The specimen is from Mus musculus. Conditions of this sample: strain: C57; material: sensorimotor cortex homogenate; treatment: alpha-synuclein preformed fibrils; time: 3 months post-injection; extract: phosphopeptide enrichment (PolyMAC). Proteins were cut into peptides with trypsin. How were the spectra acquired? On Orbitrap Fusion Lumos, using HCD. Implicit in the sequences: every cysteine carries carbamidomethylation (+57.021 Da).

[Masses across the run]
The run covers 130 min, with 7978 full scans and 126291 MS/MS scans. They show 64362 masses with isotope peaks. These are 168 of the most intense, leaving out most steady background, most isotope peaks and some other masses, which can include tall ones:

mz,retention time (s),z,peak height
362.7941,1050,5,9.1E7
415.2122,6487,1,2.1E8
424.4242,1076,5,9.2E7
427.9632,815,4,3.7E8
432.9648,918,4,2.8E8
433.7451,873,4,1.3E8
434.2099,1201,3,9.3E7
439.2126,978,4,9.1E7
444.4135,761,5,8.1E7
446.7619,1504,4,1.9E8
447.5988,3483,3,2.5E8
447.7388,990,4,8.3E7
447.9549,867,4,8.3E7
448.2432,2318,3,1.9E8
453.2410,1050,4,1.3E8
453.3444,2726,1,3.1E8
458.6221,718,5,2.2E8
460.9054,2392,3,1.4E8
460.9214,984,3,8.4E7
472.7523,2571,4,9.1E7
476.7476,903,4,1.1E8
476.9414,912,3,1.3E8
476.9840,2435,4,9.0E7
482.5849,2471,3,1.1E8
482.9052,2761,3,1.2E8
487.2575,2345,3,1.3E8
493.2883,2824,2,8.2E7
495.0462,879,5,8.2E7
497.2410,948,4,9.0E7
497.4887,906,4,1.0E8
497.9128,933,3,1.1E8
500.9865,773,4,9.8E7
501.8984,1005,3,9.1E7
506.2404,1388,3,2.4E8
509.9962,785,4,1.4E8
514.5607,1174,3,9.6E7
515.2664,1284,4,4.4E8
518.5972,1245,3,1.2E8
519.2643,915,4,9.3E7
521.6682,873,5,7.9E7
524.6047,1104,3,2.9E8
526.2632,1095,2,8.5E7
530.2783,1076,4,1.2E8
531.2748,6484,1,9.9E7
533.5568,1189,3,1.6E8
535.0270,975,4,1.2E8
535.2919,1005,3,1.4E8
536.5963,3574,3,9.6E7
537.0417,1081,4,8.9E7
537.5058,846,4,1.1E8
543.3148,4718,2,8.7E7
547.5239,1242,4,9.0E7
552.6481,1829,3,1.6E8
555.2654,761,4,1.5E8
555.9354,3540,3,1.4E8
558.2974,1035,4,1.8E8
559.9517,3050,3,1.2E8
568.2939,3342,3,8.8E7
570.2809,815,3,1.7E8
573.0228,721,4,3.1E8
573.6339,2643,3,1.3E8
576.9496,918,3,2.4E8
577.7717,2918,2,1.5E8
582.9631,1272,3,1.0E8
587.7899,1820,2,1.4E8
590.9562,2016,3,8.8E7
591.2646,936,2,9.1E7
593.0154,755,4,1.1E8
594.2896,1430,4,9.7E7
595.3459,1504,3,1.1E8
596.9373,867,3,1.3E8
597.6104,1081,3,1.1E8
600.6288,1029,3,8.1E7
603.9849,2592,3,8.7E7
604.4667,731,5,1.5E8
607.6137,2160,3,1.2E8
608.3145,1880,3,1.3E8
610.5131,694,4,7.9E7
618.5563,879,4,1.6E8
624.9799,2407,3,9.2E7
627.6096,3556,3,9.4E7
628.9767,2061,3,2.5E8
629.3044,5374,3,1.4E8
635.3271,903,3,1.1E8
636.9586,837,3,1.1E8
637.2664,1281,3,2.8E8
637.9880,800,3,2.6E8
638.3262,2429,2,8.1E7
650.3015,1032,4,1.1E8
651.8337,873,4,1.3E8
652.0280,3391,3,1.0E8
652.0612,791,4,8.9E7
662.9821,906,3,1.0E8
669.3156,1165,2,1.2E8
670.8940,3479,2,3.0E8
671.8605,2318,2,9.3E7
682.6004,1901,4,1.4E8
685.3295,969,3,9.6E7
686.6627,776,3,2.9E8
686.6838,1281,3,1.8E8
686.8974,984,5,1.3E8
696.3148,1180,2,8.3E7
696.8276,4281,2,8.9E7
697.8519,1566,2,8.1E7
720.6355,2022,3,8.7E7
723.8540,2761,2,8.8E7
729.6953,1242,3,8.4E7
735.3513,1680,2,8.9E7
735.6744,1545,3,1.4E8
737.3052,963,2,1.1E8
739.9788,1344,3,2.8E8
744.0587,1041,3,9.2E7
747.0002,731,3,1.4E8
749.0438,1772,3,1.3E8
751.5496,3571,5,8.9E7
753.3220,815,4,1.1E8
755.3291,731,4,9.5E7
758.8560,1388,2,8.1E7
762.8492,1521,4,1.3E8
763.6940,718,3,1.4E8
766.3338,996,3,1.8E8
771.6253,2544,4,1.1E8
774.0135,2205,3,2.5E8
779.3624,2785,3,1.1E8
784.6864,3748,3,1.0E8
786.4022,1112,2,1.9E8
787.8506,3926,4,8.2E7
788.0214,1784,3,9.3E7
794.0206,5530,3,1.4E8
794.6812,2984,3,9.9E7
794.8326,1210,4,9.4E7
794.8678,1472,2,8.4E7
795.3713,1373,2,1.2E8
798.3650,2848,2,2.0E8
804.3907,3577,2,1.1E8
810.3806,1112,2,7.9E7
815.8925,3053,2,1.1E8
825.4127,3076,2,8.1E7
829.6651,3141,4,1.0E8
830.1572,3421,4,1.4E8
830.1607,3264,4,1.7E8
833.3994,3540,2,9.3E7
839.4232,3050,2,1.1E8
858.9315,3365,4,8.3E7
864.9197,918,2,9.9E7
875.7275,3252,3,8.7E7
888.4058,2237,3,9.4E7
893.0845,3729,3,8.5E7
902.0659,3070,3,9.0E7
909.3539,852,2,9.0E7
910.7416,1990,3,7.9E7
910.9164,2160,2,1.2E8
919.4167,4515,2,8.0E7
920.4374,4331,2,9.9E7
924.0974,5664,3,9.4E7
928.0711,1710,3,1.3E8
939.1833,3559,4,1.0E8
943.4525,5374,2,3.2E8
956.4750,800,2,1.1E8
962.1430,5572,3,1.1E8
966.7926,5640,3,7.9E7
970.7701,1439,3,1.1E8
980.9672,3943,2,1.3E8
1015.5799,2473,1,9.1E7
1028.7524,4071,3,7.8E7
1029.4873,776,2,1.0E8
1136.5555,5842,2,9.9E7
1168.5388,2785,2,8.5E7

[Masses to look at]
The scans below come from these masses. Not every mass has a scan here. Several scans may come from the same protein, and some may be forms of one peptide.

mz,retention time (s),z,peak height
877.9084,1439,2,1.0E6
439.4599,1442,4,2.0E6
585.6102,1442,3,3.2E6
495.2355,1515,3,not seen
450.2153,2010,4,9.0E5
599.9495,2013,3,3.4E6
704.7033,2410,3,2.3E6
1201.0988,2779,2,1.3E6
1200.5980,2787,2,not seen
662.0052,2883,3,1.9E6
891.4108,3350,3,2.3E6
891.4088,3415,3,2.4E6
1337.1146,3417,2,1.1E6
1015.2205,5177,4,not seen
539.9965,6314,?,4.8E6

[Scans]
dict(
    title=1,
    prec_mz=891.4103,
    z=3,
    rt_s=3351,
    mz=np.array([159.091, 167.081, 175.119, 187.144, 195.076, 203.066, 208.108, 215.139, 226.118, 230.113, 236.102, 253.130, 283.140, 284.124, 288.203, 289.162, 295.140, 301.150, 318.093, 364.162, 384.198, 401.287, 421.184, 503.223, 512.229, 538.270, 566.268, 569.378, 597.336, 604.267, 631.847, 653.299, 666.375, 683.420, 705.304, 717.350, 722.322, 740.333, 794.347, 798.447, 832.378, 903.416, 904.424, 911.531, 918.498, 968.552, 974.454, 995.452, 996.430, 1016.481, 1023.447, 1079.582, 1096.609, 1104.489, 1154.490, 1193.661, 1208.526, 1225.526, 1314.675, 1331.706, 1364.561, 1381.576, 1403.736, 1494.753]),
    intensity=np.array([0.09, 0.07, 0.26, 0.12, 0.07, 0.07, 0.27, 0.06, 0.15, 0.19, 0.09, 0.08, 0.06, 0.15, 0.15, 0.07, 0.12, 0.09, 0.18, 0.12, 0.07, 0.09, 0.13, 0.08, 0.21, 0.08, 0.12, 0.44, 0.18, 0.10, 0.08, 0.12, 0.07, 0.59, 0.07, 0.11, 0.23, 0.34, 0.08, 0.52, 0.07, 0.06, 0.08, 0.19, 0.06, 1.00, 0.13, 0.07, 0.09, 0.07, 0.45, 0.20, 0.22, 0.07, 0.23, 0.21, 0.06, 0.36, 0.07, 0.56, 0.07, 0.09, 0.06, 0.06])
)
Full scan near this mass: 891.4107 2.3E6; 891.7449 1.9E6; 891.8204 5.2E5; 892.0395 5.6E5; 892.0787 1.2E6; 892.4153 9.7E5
Fragment assignments: 175.119 (y1), 226.118 (internal PQ), 230.113 (b2), 283.140 (b3-H2O), 284.124 (b3-NH3), 288.203 (y2), 301.150 (b3), 401.287 (y3), 503.223 (b10-H2O²⁺), 512.229 (b10²⁺), 538.270 (a5), 566.268 (b5), 569.378 (y5), 597.336 (y11²⁺), 604.267 (b12-H2O²⁺), 631.847 (y12-H3PO4²⁺), 653.299 (b6), 683.420 (y6), 722.322 (b7-H2O), 740.333 (b7), 798.447 (y7), 911.531 (y8), 968.552 (y9), 995.452 (a10), 1023.447 (b10), 1079.582 (y10-NH3), 1096.609 (y10), 1154.490 (b11), 1193.661 (y11), 1225.526 (b12), 1381.576 (b14-H3PO4)
Peptide call: TQAQHSSPGEMASS(+79.97)PQGLDNPALLR, probability 0.95
Source protein: Protein DDI1 homolog 2 (Ddi2, A2ADY9)

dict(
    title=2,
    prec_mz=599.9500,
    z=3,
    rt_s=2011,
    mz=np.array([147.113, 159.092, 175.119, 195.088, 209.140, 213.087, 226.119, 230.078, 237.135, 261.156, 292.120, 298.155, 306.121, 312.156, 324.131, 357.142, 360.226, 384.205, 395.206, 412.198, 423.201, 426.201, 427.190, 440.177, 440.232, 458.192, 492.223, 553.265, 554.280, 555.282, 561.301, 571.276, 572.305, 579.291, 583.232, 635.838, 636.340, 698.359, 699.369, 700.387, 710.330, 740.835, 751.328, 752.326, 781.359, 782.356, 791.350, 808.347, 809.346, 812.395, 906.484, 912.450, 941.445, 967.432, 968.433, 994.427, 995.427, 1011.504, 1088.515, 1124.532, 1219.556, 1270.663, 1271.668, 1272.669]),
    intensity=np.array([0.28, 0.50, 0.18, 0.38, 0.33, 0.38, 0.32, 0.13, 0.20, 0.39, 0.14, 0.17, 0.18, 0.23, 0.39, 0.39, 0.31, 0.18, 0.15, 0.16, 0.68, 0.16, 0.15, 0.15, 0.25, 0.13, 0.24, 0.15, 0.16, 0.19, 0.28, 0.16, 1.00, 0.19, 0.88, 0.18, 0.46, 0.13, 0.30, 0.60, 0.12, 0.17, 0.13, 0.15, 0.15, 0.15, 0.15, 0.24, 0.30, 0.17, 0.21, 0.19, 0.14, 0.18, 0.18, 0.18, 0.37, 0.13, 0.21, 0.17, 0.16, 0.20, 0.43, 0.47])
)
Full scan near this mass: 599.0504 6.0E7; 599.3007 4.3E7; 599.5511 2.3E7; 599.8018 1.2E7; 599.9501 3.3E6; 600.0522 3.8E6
Fragment assignments: 175.119 (y1), 209.140 (a2), 237.135 (b2), 561.301 (y5), 579.291 (b5), 698.359 (y6), 710.330 (b6), 781.359 (y13²⁺), 941.445 (y8), 968.433 (b8-H2O), 1088.515 (y9), 1219.556 (y10)
Peptide call: HVDNIMFENHTVADR, probability 0.90
Source protein: Nuclear protein localization protein 4 homolog (Nploc4, P60670)

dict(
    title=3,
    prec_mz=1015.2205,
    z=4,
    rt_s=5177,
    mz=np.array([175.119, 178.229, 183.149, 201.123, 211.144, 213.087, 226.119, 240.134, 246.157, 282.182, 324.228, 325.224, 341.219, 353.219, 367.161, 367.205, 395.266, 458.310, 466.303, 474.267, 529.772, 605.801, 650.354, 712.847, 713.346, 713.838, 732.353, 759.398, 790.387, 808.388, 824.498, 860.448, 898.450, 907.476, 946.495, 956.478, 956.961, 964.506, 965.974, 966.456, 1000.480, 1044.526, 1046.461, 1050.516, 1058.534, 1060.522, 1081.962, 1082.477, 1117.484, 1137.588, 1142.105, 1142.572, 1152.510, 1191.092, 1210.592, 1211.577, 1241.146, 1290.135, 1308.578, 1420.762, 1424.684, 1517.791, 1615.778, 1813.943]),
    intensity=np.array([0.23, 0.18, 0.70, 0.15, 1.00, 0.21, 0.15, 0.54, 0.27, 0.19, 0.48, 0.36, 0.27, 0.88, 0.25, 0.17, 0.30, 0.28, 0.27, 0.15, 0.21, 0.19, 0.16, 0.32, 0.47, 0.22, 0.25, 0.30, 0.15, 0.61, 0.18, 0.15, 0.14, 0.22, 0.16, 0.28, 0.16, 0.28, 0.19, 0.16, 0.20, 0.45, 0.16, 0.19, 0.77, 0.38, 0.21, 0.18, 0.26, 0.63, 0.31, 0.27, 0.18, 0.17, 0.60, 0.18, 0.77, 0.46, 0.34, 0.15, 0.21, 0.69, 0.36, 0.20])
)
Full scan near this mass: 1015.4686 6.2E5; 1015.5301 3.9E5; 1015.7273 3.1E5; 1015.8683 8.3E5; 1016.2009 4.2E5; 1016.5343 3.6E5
Fragment assignments: none
Peptide call: not identified

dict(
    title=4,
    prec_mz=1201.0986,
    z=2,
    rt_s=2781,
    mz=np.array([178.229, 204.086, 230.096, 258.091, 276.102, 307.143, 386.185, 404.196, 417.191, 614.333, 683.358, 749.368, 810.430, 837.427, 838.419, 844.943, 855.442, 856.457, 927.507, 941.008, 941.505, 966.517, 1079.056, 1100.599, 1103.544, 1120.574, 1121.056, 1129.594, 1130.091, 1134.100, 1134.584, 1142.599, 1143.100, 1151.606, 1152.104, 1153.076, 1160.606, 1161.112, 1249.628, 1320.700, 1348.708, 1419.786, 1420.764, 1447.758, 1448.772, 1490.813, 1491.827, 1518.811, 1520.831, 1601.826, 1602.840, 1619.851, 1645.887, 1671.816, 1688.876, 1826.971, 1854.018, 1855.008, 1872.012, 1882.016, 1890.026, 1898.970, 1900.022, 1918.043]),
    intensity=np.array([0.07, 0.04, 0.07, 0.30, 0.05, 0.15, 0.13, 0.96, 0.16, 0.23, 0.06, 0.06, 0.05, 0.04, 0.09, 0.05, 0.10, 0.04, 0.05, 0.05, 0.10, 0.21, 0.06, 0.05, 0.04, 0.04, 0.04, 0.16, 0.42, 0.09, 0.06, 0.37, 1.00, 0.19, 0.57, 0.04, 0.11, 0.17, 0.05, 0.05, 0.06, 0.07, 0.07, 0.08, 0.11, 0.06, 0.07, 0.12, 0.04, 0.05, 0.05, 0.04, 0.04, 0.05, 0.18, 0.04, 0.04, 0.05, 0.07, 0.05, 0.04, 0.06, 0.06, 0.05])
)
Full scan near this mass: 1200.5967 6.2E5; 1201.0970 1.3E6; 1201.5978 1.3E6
Fragment assignments: 307.143 (y2), 386.185 (y3-H2O), 404.196 (y3), 417.191 (b3), 614.333 (y5), 683.358 (y6-H3PO4), 810.430 (b16²⁺), 838.419 (b8), 844.943 (b17-H3PO4²⁺), 855.442 (y8-H3PO4), 966.517 (b9), 1120.574 (b11), 1151.606 (p-H3PO4²⁺), 1152.104 (p-H3PO4²⁺ M+1), 1249.628 (b12), 1320.700 (a13), 1348.708 (b13), 1447.758 (b14), 1448.772 (b14 M+1), 1490.813 (a15), 1491.827 (a15 M+1), 1518.811 (b15), 1601.826 (b16-H2O), 1602.840 (b16-NH3), 1619.851 (b16), 1688.876 (b17-H3PO4)
Peptide call: MERPGPGIKPGEVVATS(+79.97)PLPCK as its M+1 isotope, probability 0.99
Source protein: Inositol-3-phosphate synthase 1 (Isyna1, Q9JHU9)

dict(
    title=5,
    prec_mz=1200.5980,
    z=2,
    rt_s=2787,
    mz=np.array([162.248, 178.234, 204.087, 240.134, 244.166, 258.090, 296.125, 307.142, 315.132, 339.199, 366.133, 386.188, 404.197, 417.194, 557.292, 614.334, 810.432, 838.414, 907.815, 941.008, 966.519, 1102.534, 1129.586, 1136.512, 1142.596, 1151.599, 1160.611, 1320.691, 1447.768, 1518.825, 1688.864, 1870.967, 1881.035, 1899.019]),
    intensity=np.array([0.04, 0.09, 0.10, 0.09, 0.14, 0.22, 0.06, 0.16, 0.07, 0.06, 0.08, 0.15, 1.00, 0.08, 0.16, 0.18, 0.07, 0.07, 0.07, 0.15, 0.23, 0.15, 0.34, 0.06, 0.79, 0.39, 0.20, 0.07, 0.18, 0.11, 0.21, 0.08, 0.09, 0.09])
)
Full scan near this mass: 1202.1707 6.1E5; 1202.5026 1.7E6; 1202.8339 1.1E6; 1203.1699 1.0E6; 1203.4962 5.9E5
Fragment assignments: 258.090 (internal PC), 307.142 (y2), 386.188 (y3-H2O), 404.197 (y3), 417.194 (b3), 614.334 (y5), 810.432 (b16²⁺), 838.414 (b8), 966.519 (b9), 1151.599 (p-H3PO4²⁺), 1447.768 (b14), 1518.825 (b15), 1688.864 (b17-H3PO4), 1899.019 (b19-H3PO4)
Peptide call: MERPGPGIKPGEVVATS(+79.97)PLPCK, probability 0.90
Source protein: Inositol-3-phosphate synthase 1 (Isyna1, Q9JHU9)

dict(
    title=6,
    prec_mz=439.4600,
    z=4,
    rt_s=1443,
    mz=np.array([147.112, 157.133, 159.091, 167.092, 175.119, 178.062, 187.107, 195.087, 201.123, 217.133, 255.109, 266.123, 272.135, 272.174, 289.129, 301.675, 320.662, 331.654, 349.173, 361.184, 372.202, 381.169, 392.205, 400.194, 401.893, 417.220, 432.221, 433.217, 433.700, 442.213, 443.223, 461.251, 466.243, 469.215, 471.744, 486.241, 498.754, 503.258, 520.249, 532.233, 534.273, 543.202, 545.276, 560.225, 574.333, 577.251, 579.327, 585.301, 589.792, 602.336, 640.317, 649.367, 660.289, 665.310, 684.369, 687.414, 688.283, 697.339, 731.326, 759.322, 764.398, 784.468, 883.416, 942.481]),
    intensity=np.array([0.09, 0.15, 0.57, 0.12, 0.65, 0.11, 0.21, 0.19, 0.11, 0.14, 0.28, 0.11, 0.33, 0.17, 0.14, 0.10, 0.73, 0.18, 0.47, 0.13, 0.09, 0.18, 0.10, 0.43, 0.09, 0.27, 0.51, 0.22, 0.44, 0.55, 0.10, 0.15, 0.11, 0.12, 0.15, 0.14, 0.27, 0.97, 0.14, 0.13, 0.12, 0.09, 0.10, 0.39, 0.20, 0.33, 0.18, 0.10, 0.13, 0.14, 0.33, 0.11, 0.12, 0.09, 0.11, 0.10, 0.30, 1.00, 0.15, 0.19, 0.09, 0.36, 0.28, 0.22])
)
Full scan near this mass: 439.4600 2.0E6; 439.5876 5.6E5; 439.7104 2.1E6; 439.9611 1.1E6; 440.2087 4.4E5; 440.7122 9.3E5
Fragment assignments: 159.091 (immonium W), 167.092 (internal GH-CO), 175.119 (y1), 195.087 (internal GH), 255.109 (b2-NH3), 266.123 (internal GHA), 272.135 (b2), 320.662 (y6²⁺), 349.173 (y7²⁺), 361.184 (y3), 372.202 (a3), 381.169 (internal WGH), 400.194 (b3), 432.221 (y4), 433.700 (y8-NH3²⁺), 442.213 (y8²⁺), 498.754 (y9²⁺), 503.258 (y5), 532.233 (a4), 534.273 (y10²⁺), 543.202 (b4-NH3), 560.225 (b4), 589.792 (y11-NH3²⁺), 640.317 (y6), 660.289 (a5), 688.283 (b5), 697.339 (y7), 731.326 (a6), 759.322 (b6), 883.416 (y8)
Peptide call: DRQCQALWGHAAADR, probability 0.99
Source protein: Disintegrin and metalloproteinase domain-containing protein 11 (Adam11, Q9R1V4)

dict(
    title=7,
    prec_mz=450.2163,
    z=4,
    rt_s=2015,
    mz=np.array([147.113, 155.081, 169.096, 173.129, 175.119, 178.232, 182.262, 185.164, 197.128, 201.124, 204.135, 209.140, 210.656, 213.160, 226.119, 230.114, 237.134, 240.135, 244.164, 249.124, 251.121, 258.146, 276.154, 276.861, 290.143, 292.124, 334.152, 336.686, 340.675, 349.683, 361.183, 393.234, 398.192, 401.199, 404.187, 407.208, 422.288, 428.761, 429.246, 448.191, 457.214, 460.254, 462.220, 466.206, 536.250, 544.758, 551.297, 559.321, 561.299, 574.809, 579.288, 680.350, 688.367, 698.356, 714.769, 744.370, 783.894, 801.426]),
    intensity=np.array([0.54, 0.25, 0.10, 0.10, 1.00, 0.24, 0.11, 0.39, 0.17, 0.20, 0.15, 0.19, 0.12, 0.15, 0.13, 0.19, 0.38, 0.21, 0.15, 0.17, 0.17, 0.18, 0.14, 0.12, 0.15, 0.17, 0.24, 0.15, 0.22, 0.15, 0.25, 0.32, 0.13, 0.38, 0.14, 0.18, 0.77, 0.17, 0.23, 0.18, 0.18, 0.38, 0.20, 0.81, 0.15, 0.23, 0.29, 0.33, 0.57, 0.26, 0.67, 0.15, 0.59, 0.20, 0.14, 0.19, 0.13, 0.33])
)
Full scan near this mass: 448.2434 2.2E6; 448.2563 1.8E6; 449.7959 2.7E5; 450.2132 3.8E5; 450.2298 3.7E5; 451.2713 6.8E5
Same neutral mass as scan 2, in a different charge state and at about the same time. The peaks in common include scan 2's b2, b5, y1, y5 and y6.
Fragment assignments: 173.129 (internal TV-CO), 175.119 (y1), 201.124 (internal TV), 209.140 (a2), 237.134 (b2), 290.143 (y2), 334.152 (b3-H2O), 340.675 (y6-H2O²⁺), 349.683 (y6²⁺), 361.183 (y3), 398.192 (y7-NH3²⁺), 448.191 (b4-H2O), 460.254 (y4), 462.220 (y8-H2O²⁺), 466.206 (b4), 536.250 (y9-NH3²⁺), 544.758 (y9²⁺), 551.297 (a5), 561.299 (y5), 579.288 (b5), 680.350 (y6-H2O), 698.356 (y6)
Peptide call: HVDNIMFENHTVADR, probability 0.99
Source protein: Nuclear protein localization protein 4 homolog (Nploc4, P60670)

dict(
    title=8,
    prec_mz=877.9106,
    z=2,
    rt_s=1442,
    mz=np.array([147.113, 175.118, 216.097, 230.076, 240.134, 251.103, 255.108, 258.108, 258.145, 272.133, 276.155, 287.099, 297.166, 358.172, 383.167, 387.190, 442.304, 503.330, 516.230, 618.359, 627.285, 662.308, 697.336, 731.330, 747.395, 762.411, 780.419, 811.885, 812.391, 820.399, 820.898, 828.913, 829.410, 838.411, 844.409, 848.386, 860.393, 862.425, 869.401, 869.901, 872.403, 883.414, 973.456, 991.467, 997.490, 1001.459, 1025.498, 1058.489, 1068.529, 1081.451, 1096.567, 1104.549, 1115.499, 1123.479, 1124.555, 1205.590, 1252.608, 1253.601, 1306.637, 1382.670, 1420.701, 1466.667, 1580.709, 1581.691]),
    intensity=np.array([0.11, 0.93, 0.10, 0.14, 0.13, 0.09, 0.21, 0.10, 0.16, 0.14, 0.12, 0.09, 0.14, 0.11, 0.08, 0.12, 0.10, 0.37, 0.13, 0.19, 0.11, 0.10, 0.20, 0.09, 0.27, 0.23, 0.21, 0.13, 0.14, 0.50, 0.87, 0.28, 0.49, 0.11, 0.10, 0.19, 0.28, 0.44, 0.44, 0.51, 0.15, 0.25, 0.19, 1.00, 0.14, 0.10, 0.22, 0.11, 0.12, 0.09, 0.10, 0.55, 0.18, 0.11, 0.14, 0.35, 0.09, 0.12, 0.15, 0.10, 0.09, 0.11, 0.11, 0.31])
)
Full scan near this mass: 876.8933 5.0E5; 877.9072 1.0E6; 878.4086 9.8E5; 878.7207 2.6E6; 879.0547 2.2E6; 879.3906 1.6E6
The same neutral mass as scan 6, at another charge and at about the same time. Shared peaks include scan 6's b2, y1, y7 and y8.
Fragment assignments: 175.118 (y1), 255.108 (b2-NH3), 258.108 (internal AAD), 272.133 (b2), 383.167 (b3-NH3), 662.308 (b11²⁺), 697.336 (y7), 811.885 (y14-NH3²⁺), 812.391 (y14-NH3²⁺ M+1), 820.399 (y14²⁺), 820.898 (y14²⁺ M+1), 844.409 (a7), 869.401 (p-NH3²⁺), 869.901 (p-NH3²⁺ M+1), 872.403 (b7), 883.414 (y8), 1058.489 (b8), 1115.499 (b9), 1466.667 (y13-NH3), 1580.709 (b14)
Peptide call: DRQCQALWGHAAADR, probability 0.98
Source protein: Disintegrin and metalloproteinase domain-containing protein 11 (Adam11, Q9R1V4)

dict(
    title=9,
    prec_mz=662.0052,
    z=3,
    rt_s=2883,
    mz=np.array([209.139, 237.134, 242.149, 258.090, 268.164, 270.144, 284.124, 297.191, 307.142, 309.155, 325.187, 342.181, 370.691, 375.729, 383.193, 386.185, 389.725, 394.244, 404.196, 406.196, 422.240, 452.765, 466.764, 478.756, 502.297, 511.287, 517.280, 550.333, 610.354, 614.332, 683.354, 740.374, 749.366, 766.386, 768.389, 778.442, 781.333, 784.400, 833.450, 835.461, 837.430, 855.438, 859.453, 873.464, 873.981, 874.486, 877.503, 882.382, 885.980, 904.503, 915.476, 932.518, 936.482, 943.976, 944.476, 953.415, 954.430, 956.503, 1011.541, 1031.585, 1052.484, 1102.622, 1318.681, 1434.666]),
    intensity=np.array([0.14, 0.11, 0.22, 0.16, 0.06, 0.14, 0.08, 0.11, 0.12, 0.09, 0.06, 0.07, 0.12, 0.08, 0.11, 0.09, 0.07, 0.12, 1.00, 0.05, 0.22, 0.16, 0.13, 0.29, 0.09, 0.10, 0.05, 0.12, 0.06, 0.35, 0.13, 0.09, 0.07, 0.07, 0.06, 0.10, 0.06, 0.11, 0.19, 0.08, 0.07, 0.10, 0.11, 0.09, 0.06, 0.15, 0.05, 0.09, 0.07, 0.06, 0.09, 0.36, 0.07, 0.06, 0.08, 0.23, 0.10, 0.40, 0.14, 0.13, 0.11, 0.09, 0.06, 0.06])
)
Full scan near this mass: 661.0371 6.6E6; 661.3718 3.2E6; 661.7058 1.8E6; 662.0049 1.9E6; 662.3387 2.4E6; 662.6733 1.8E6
Compared with scan 5, this peptide measures about 416.19 Da lighter. The peaks in common include that scan's y2, y3 and y5. Moved by the same mass: scan 5's b9 to 550.333 (b6 here), b14 to 1031.585 (b11 here), b15 to 1102.622 (b12 here).
Fragment assignments: 258.090 (internal PC), 268.164 (internal PGI), 284.124 (internal PGE), 307.142 (y2), 309.155 (b4), 325.187 (internal GPGI), 342.181 (y6-H3PO4²⁺), 383.193 (internal PGEV), 386.185 (y3-H2O), 394.244 (a5), 404.196 (y3), 422.240 (b5), 466.764 (b10²⁺), 517.280 (y4), 550.333 (b6), 614.332 (y5), 683.354 (y6-H3PO4), 781.333 (y6), 784.400 (y7-H3PO4), 833.450 (b9), 855.438 (y8-H3PO4), 882.382 (y7), 932.518 (b10), 943.976 (y18²⁺), 944.476 (y18²⁺ M+1), 953.415 (y8), 1031.585 (b11), 1052.484 (y9), 1102.622 (b12), 1434.666 (y13)
Peptide call: PGPGIKPGEVVATS(+79.97)PLPCK, probability 0.99
Source protein: Inositol-3-phosphate synthase 1 (Isyna1, Q9JHU9)

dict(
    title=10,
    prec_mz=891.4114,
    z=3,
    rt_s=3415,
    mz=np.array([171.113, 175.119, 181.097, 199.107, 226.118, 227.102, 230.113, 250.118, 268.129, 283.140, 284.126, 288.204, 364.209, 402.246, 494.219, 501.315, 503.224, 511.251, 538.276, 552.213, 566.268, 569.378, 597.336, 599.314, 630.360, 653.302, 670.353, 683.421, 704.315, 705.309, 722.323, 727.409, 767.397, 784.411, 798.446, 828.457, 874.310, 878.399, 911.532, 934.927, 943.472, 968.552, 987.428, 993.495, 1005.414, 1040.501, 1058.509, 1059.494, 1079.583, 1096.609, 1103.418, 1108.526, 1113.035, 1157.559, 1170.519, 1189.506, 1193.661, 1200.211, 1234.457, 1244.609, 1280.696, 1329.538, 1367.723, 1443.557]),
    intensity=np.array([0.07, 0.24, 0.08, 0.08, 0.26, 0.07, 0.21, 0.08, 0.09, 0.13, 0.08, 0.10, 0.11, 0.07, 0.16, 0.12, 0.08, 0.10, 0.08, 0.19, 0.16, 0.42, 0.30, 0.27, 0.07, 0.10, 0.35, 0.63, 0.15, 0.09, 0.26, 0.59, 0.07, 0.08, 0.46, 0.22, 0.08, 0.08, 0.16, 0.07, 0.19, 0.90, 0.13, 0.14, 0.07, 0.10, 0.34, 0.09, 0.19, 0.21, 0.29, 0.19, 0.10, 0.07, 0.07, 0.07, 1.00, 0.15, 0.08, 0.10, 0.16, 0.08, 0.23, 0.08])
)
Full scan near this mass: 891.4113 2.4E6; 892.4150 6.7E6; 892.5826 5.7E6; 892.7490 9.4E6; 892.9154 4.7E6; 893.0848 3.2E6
The same precursor as scan 1. A modification may sit on another residue here, which would move the fragments between the two sites. Recurring here: scan 1's y5, y6, y7, y8, y9, y10, y11 and y11²⁺.
Fragment assignments: 171.113 (internal GL), 175.119 (y1), 226.118 (internal PQ), 230.113 (b2), 283.140 (b3-H2O), 284.126 (b3-NH3), 288.204 (y2), 503.224 (b10-H3PO4²⁺), 511.251 (internal PQGLD), 538.276 (a5), 552.213 (b10²⁺), 566.268 (b5), 569.378 (y5), 597.336 (y11²⁺), 653.302 (b6), 683.421 (y6), 722.323 (b7-H3PO4), 798.446 (y7), 911.532 (y8), 968.552 (y9), 1079.583 (y10-NH3), 1096.609 (y10), 1103.418 (b10), 1193.661 (y11), 1234.457 (b11), 1280.696 (y12), 1367.723 (y13)
Peptide call: TQAQHSS(+79.97)PGEMASSPQGLDNPALLR, probability 0.98
Source protein: Protein DDI1 homolog 2 (Ddi2, A2ADY9)

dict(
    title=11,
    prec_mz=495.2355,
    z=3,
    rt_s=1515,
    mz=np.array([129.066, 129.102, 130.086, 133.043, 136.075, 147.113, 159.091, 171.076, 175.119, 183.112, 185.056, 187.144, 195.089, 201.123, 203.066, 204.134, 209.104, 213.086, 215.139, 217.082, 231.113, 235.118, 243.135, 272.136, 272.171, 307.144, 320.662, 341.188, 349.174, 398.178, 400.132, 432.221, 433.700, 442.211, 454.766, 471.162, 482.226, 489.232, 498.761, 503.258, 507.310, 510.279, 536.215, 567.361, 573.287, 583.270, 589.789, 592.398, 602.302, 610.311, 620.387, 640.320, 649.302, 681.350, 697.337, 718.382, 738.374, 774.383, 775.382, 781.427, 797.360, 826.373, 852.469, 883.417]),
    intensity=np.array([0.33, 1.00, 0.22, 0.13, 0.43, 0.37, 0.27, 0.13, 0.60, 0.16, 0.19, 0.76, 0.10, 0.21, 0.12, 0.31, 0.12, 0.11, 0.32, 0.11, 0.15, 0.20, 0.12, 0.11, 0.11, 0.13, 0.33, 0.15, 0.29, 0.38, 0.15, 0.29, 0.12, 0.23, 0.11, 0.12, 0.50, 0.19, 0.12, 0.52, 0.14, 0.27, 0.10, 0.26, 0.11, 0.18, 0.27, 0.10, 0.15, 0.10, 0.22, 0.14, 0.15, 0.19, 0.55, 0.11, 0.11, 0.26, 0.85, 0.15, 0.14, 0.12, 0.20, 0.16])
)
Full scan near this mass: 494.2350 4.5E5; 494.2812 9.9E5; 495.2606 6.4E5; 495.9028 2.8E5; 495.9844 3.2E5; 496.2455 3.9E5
Relative to scan 8, the neutral mass is about 271.12 Da lighter. Shared peaks include scan 8's y1, y7 and y8.
Fragment assignments: 133.043 (immonium C(cam)), 159.091 (immonium W), 175.119 (y1), 272.136 (y2-H2O), 320.662 (y6²⁺), 349.174 (y7²⁺), 400.132 (b3-NH3), 432.221 (y4), 433.700 (y8-NH3²⁺), 442.211 (y8²⁺), 471.162 (b4-NH3), 489.232 (p-H2O³⁺), 498.761 (y9²⁺), 503.258 (y5), 583.270 (b5-H2O), 589.789 (y11-NH3²⁺), 640.320 (y6), 697.337 (y7), 826.373 (b7-H2O), 883.417 (y8)
Peptide call: QCQALWGHAAADR, probability 0.99
Source protein: Disintegrin and metalloproteinase domain-containing protein 11 (Adam11, Q9R1V4)

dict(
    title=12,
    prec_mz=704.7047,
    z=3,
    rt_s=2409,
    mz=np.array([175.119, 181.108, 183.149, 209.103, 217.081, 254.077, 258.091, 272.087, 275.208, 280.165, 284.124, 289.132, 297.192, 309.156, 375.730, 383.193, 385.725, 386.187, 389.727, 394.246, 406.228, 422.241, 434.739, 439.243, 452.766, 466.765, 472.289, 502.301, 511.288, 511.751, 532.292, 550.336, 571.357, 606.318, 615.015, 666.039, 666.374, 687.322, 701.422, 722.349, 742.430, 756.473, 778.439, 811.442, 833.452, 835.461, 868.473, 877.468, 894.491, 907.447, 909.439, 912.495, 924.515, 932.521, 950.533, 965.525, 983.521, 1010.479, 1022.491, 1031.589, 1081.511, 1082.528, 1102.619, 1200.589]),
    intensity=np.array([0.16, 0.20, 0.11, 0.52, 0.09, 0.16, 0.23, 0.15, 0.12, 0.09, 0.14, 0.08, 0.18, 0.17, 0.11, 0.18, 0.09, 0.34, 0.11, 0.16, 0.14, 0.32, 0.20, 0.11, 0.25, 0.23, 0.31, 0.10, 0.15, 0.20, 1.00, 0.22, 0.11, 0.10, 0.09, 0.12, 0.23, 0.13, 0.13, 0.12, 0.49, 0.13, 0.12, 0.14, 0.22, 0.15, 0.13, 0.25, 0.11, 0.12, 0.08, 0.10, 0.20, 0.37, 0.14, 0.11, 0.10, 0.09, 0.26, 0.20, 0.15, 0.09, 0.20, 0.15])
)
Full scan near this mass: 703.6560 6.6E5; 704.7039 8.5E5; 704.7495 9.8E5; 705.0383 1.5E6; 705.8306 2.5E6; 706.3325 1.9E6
Relative to scan 9, this peptide measures about 128.10 Da heavier. The peaks in common include scan 9's b4, b5, b6, b9, b10, b10²⁺, b11 and b12. Shifted by that mass: scan 9's y3 to 532.292 (y4 here), y5 to 742.430 (y6 here), y7 to 1010.479 (y8 here), y8 to 1081.511 (y9 here).
Fragment assignments: 275.208 (y2), 284.124 (internal PGE), 309.156 (b4), 383.193 (internal PGEV), 386.187 (internal PCK), 394.246 (a5), 406.228 (y7-H3PO4²⁺), 422.241 (b5), 466.765 (b10²⁺), 532.292 (y4), 550.336 (b6), 742.430 (y6), 833.452 (b9), 912.495 (y8-H3PO4), 932.521 (b10), 1010.479 (y8), 1031.589 (b11), 1081.511 (y9), 1102.619 (b12)
Peptide call: PGPGIKPGEVVATS(+79.97)PLPCKK, probability 0.99
Source protein: Inositol-3-phosphate synthase 1 (Isyna1, Q9JHU9)

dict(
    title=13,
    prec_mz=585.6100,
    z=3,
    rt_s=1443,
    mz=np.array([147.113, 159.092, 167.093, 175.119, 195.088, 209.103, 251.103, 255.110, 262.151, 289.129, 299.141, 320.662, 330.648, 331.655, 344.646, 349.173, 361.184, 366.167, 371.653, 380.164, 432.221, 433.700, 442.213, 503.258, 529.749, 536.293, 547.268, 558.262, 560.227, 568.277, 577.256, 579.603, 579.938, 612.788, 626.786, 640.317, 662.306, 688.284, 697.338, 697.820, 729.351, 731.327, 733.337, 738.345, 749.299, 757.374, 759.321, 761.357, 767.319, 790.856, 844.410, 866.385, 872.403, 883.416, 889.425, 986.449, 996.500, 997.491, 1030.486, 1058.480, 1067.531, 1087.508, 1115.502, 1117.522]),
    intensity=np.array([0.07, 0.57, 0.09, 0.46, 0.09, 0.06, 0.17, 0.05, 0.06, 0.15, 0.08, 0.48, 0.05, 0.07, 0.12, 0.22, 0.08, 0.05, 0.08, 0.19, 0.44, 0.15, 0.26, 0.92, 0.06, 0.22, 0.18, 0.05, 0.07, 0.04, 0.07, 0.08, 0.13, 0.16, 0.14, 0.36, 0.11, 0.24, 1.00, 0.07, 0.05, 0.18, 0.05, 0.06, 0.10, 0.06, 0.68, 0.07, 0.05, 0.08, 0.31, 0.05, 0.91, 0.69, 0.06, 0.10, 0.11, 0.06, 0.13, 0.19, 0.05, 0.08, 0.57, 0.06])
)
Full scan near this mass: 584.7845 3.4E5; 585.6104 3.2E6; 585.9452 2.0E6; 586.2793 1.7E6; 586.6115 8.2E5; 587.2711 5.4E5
Same neutral mass as scan 8, at another charge and at about the same time. Shared peaks include scan 8's b7, b8, b9, b11²⁺, y1, y7 and y8.
Fragment assignments: 159.092 (immonium W), 167.093 (internal GH-CO), 175.119 (y1), 195.088 (internal GH), 209.103 (internal HA), 255.110 (b2-NH3), 320.662 (y6²⁺), 344.646 (b5²⁺), 349.173 (y7²⁺), 361.184 (y3), 371.653 (b6-NH3²⁺), 380.164 (b6²⁺), 432.221 (y4), 433.700 (y8-NH3²⁺), 442.213 (y8²⁺), 503.258 (y5), 529.749 (b8²⁺), 547.268 (y14³⁺), 558.262 (b9²⁺), 560.227 (b4), 579.603 (p-H2O³⁺), 579.938 (p-NH3³⁺), 626.786 (b10²⁺), 640.317 (y6), 662.306 (b11²⁺), 688.284 (b5), 697.338 (y7), 697.820 (b12²⁺), 731.327 (a6), 733.337 (b13²⁺), 759.321 (b6), 790.856 (b14²⁺), 844.410 (a7), 866.385 (y8-NH3), 872.403 (b7), 883.416 (y8), 996.500 (y9), 1030.486 (a8), 1058.480 (b8), 1067.531 (y10), 1087.508 (a9), 1115.502 (b9)
Peptide call: DRQCQALWGHAAADR, probability 0.99
Source protein: Disintegrin and metalloproteinase domain-containing protein 11 (Adam11, Q9R1V4)

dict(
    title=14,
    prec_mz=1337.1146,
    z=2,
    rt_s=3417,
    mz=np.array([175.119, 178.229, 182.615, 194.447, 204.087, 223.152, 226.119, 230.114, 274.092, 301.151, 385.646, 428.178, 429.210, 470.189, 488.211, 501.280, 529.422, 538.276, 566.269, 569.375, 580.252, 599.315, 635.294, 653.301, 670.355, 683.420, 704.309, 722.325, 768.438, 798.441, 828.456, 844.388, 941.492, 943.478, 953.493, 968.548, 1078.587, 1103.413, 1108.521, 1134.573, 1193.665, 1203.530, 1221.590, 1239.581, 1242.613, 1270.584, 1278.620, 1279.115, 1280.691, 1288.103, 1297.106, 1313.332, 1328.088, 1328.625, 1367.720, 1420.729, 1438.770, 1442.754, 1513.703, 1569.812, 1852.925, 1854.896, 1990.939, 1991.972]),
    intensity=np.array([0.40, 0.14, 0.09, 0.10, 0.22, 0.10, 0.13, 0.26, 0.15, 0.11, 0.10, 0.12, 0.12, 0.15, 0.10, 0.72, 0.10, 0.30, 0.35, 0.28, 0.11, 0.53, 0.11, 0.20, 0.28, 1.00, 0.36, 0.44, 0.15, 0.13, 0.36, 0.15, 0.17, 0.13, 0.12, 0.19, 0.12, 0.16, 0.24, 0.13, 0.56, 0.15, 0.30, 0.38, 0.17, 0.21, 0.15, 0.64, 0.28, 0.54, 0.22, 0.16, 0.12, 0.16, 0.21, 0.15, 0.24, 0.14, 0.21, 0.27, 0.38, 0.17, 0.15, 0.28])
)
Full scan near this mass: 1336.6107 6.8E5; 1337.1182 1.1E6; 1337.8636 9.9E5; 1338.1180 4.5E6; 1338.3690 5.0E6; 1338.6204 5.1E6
Fragment assignments: 175.119 (y1), 230.114 (b2), 301.151 (b3), 429.210 (b4), 538.276 (a5), 566.269 (b5), 569.375 (y5), 635.294 (b6-H2O), 653.301 (b6), 683.420 (y6), 722.325 (b7-H3PO4), 798.441 (y7), 968.548 (y9), 1103.413 (b10), 1193.665 (y11), 1280.691 (y12), 1328.088 (p-NH3²⁺), 1367.720 (y13), 1438.770 (y14), 1569.812 (y15), 1852.925 (y18)
Peptide call: TQAQHSS(+79.97)PGEMASSPQGLDNPALLR as its M+1 isotope, probability 0.98
Source protein: Protein DDI1 homolog 2 (Ddi2, A2ADY9)

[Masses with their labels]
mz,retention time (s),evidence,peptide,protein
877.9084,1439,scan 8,DRQCQALWGHAAADR,Adam11
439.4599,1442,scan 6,DRQCQALWGHAAADR,Adam11
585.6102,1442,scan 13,DRQCQALWGHAAADR,Adam11
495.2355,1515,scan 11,QCQALWGHAAADR,Adam11
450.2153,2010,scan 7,HVDNIMFENHTVADR,Nploc4
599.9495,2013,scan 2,HVDNIMFENHTVADR,Nploc4
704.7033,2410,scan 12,PGPGIKPGEVVATS(+79.97)PLPCKK,Isyna1
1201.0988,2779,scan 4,MERPGPGIKPGEVVATS(+79.97)PLPCK as its M+1 isotope,Isyna1
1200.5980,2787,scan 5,MERPGPGIKPGEVVATS(+79.97)PLPCK,Isyna1
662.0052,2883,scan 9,PGPGIKPGEVVATS(+79.97)PLPCK,Isyna1
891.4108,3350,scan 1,TQAQHSSPGEMASS(+79.97)PQGLDNPALLR,Ddi2
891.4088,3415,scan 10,TQAQHSS(+79.97)PGEMASSPQGLDNPALLR,Ddi2
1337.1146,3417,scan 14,TQAQHSS(+79.97)PGEMASSPQGLDNPALLR as its M+1 isotope,Ddi2
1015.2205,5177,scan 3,unknown,-
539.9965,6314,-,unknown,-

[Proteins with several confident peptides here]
- Scans 4, 5, 9 and 12: 3 peptides of Inositol-3-phosphate synthase 1 (Isyna1, Q9JHU9). These scans cover residues 508-530 of its 557 residues.
- Scans 6, 8, 11 and 13: 2 peptides of Disintegrin and metalloproteinase domain-containing protein 11 (Adam11, Q9R1V4). These scans cover residues 555-569 of its 773 residues.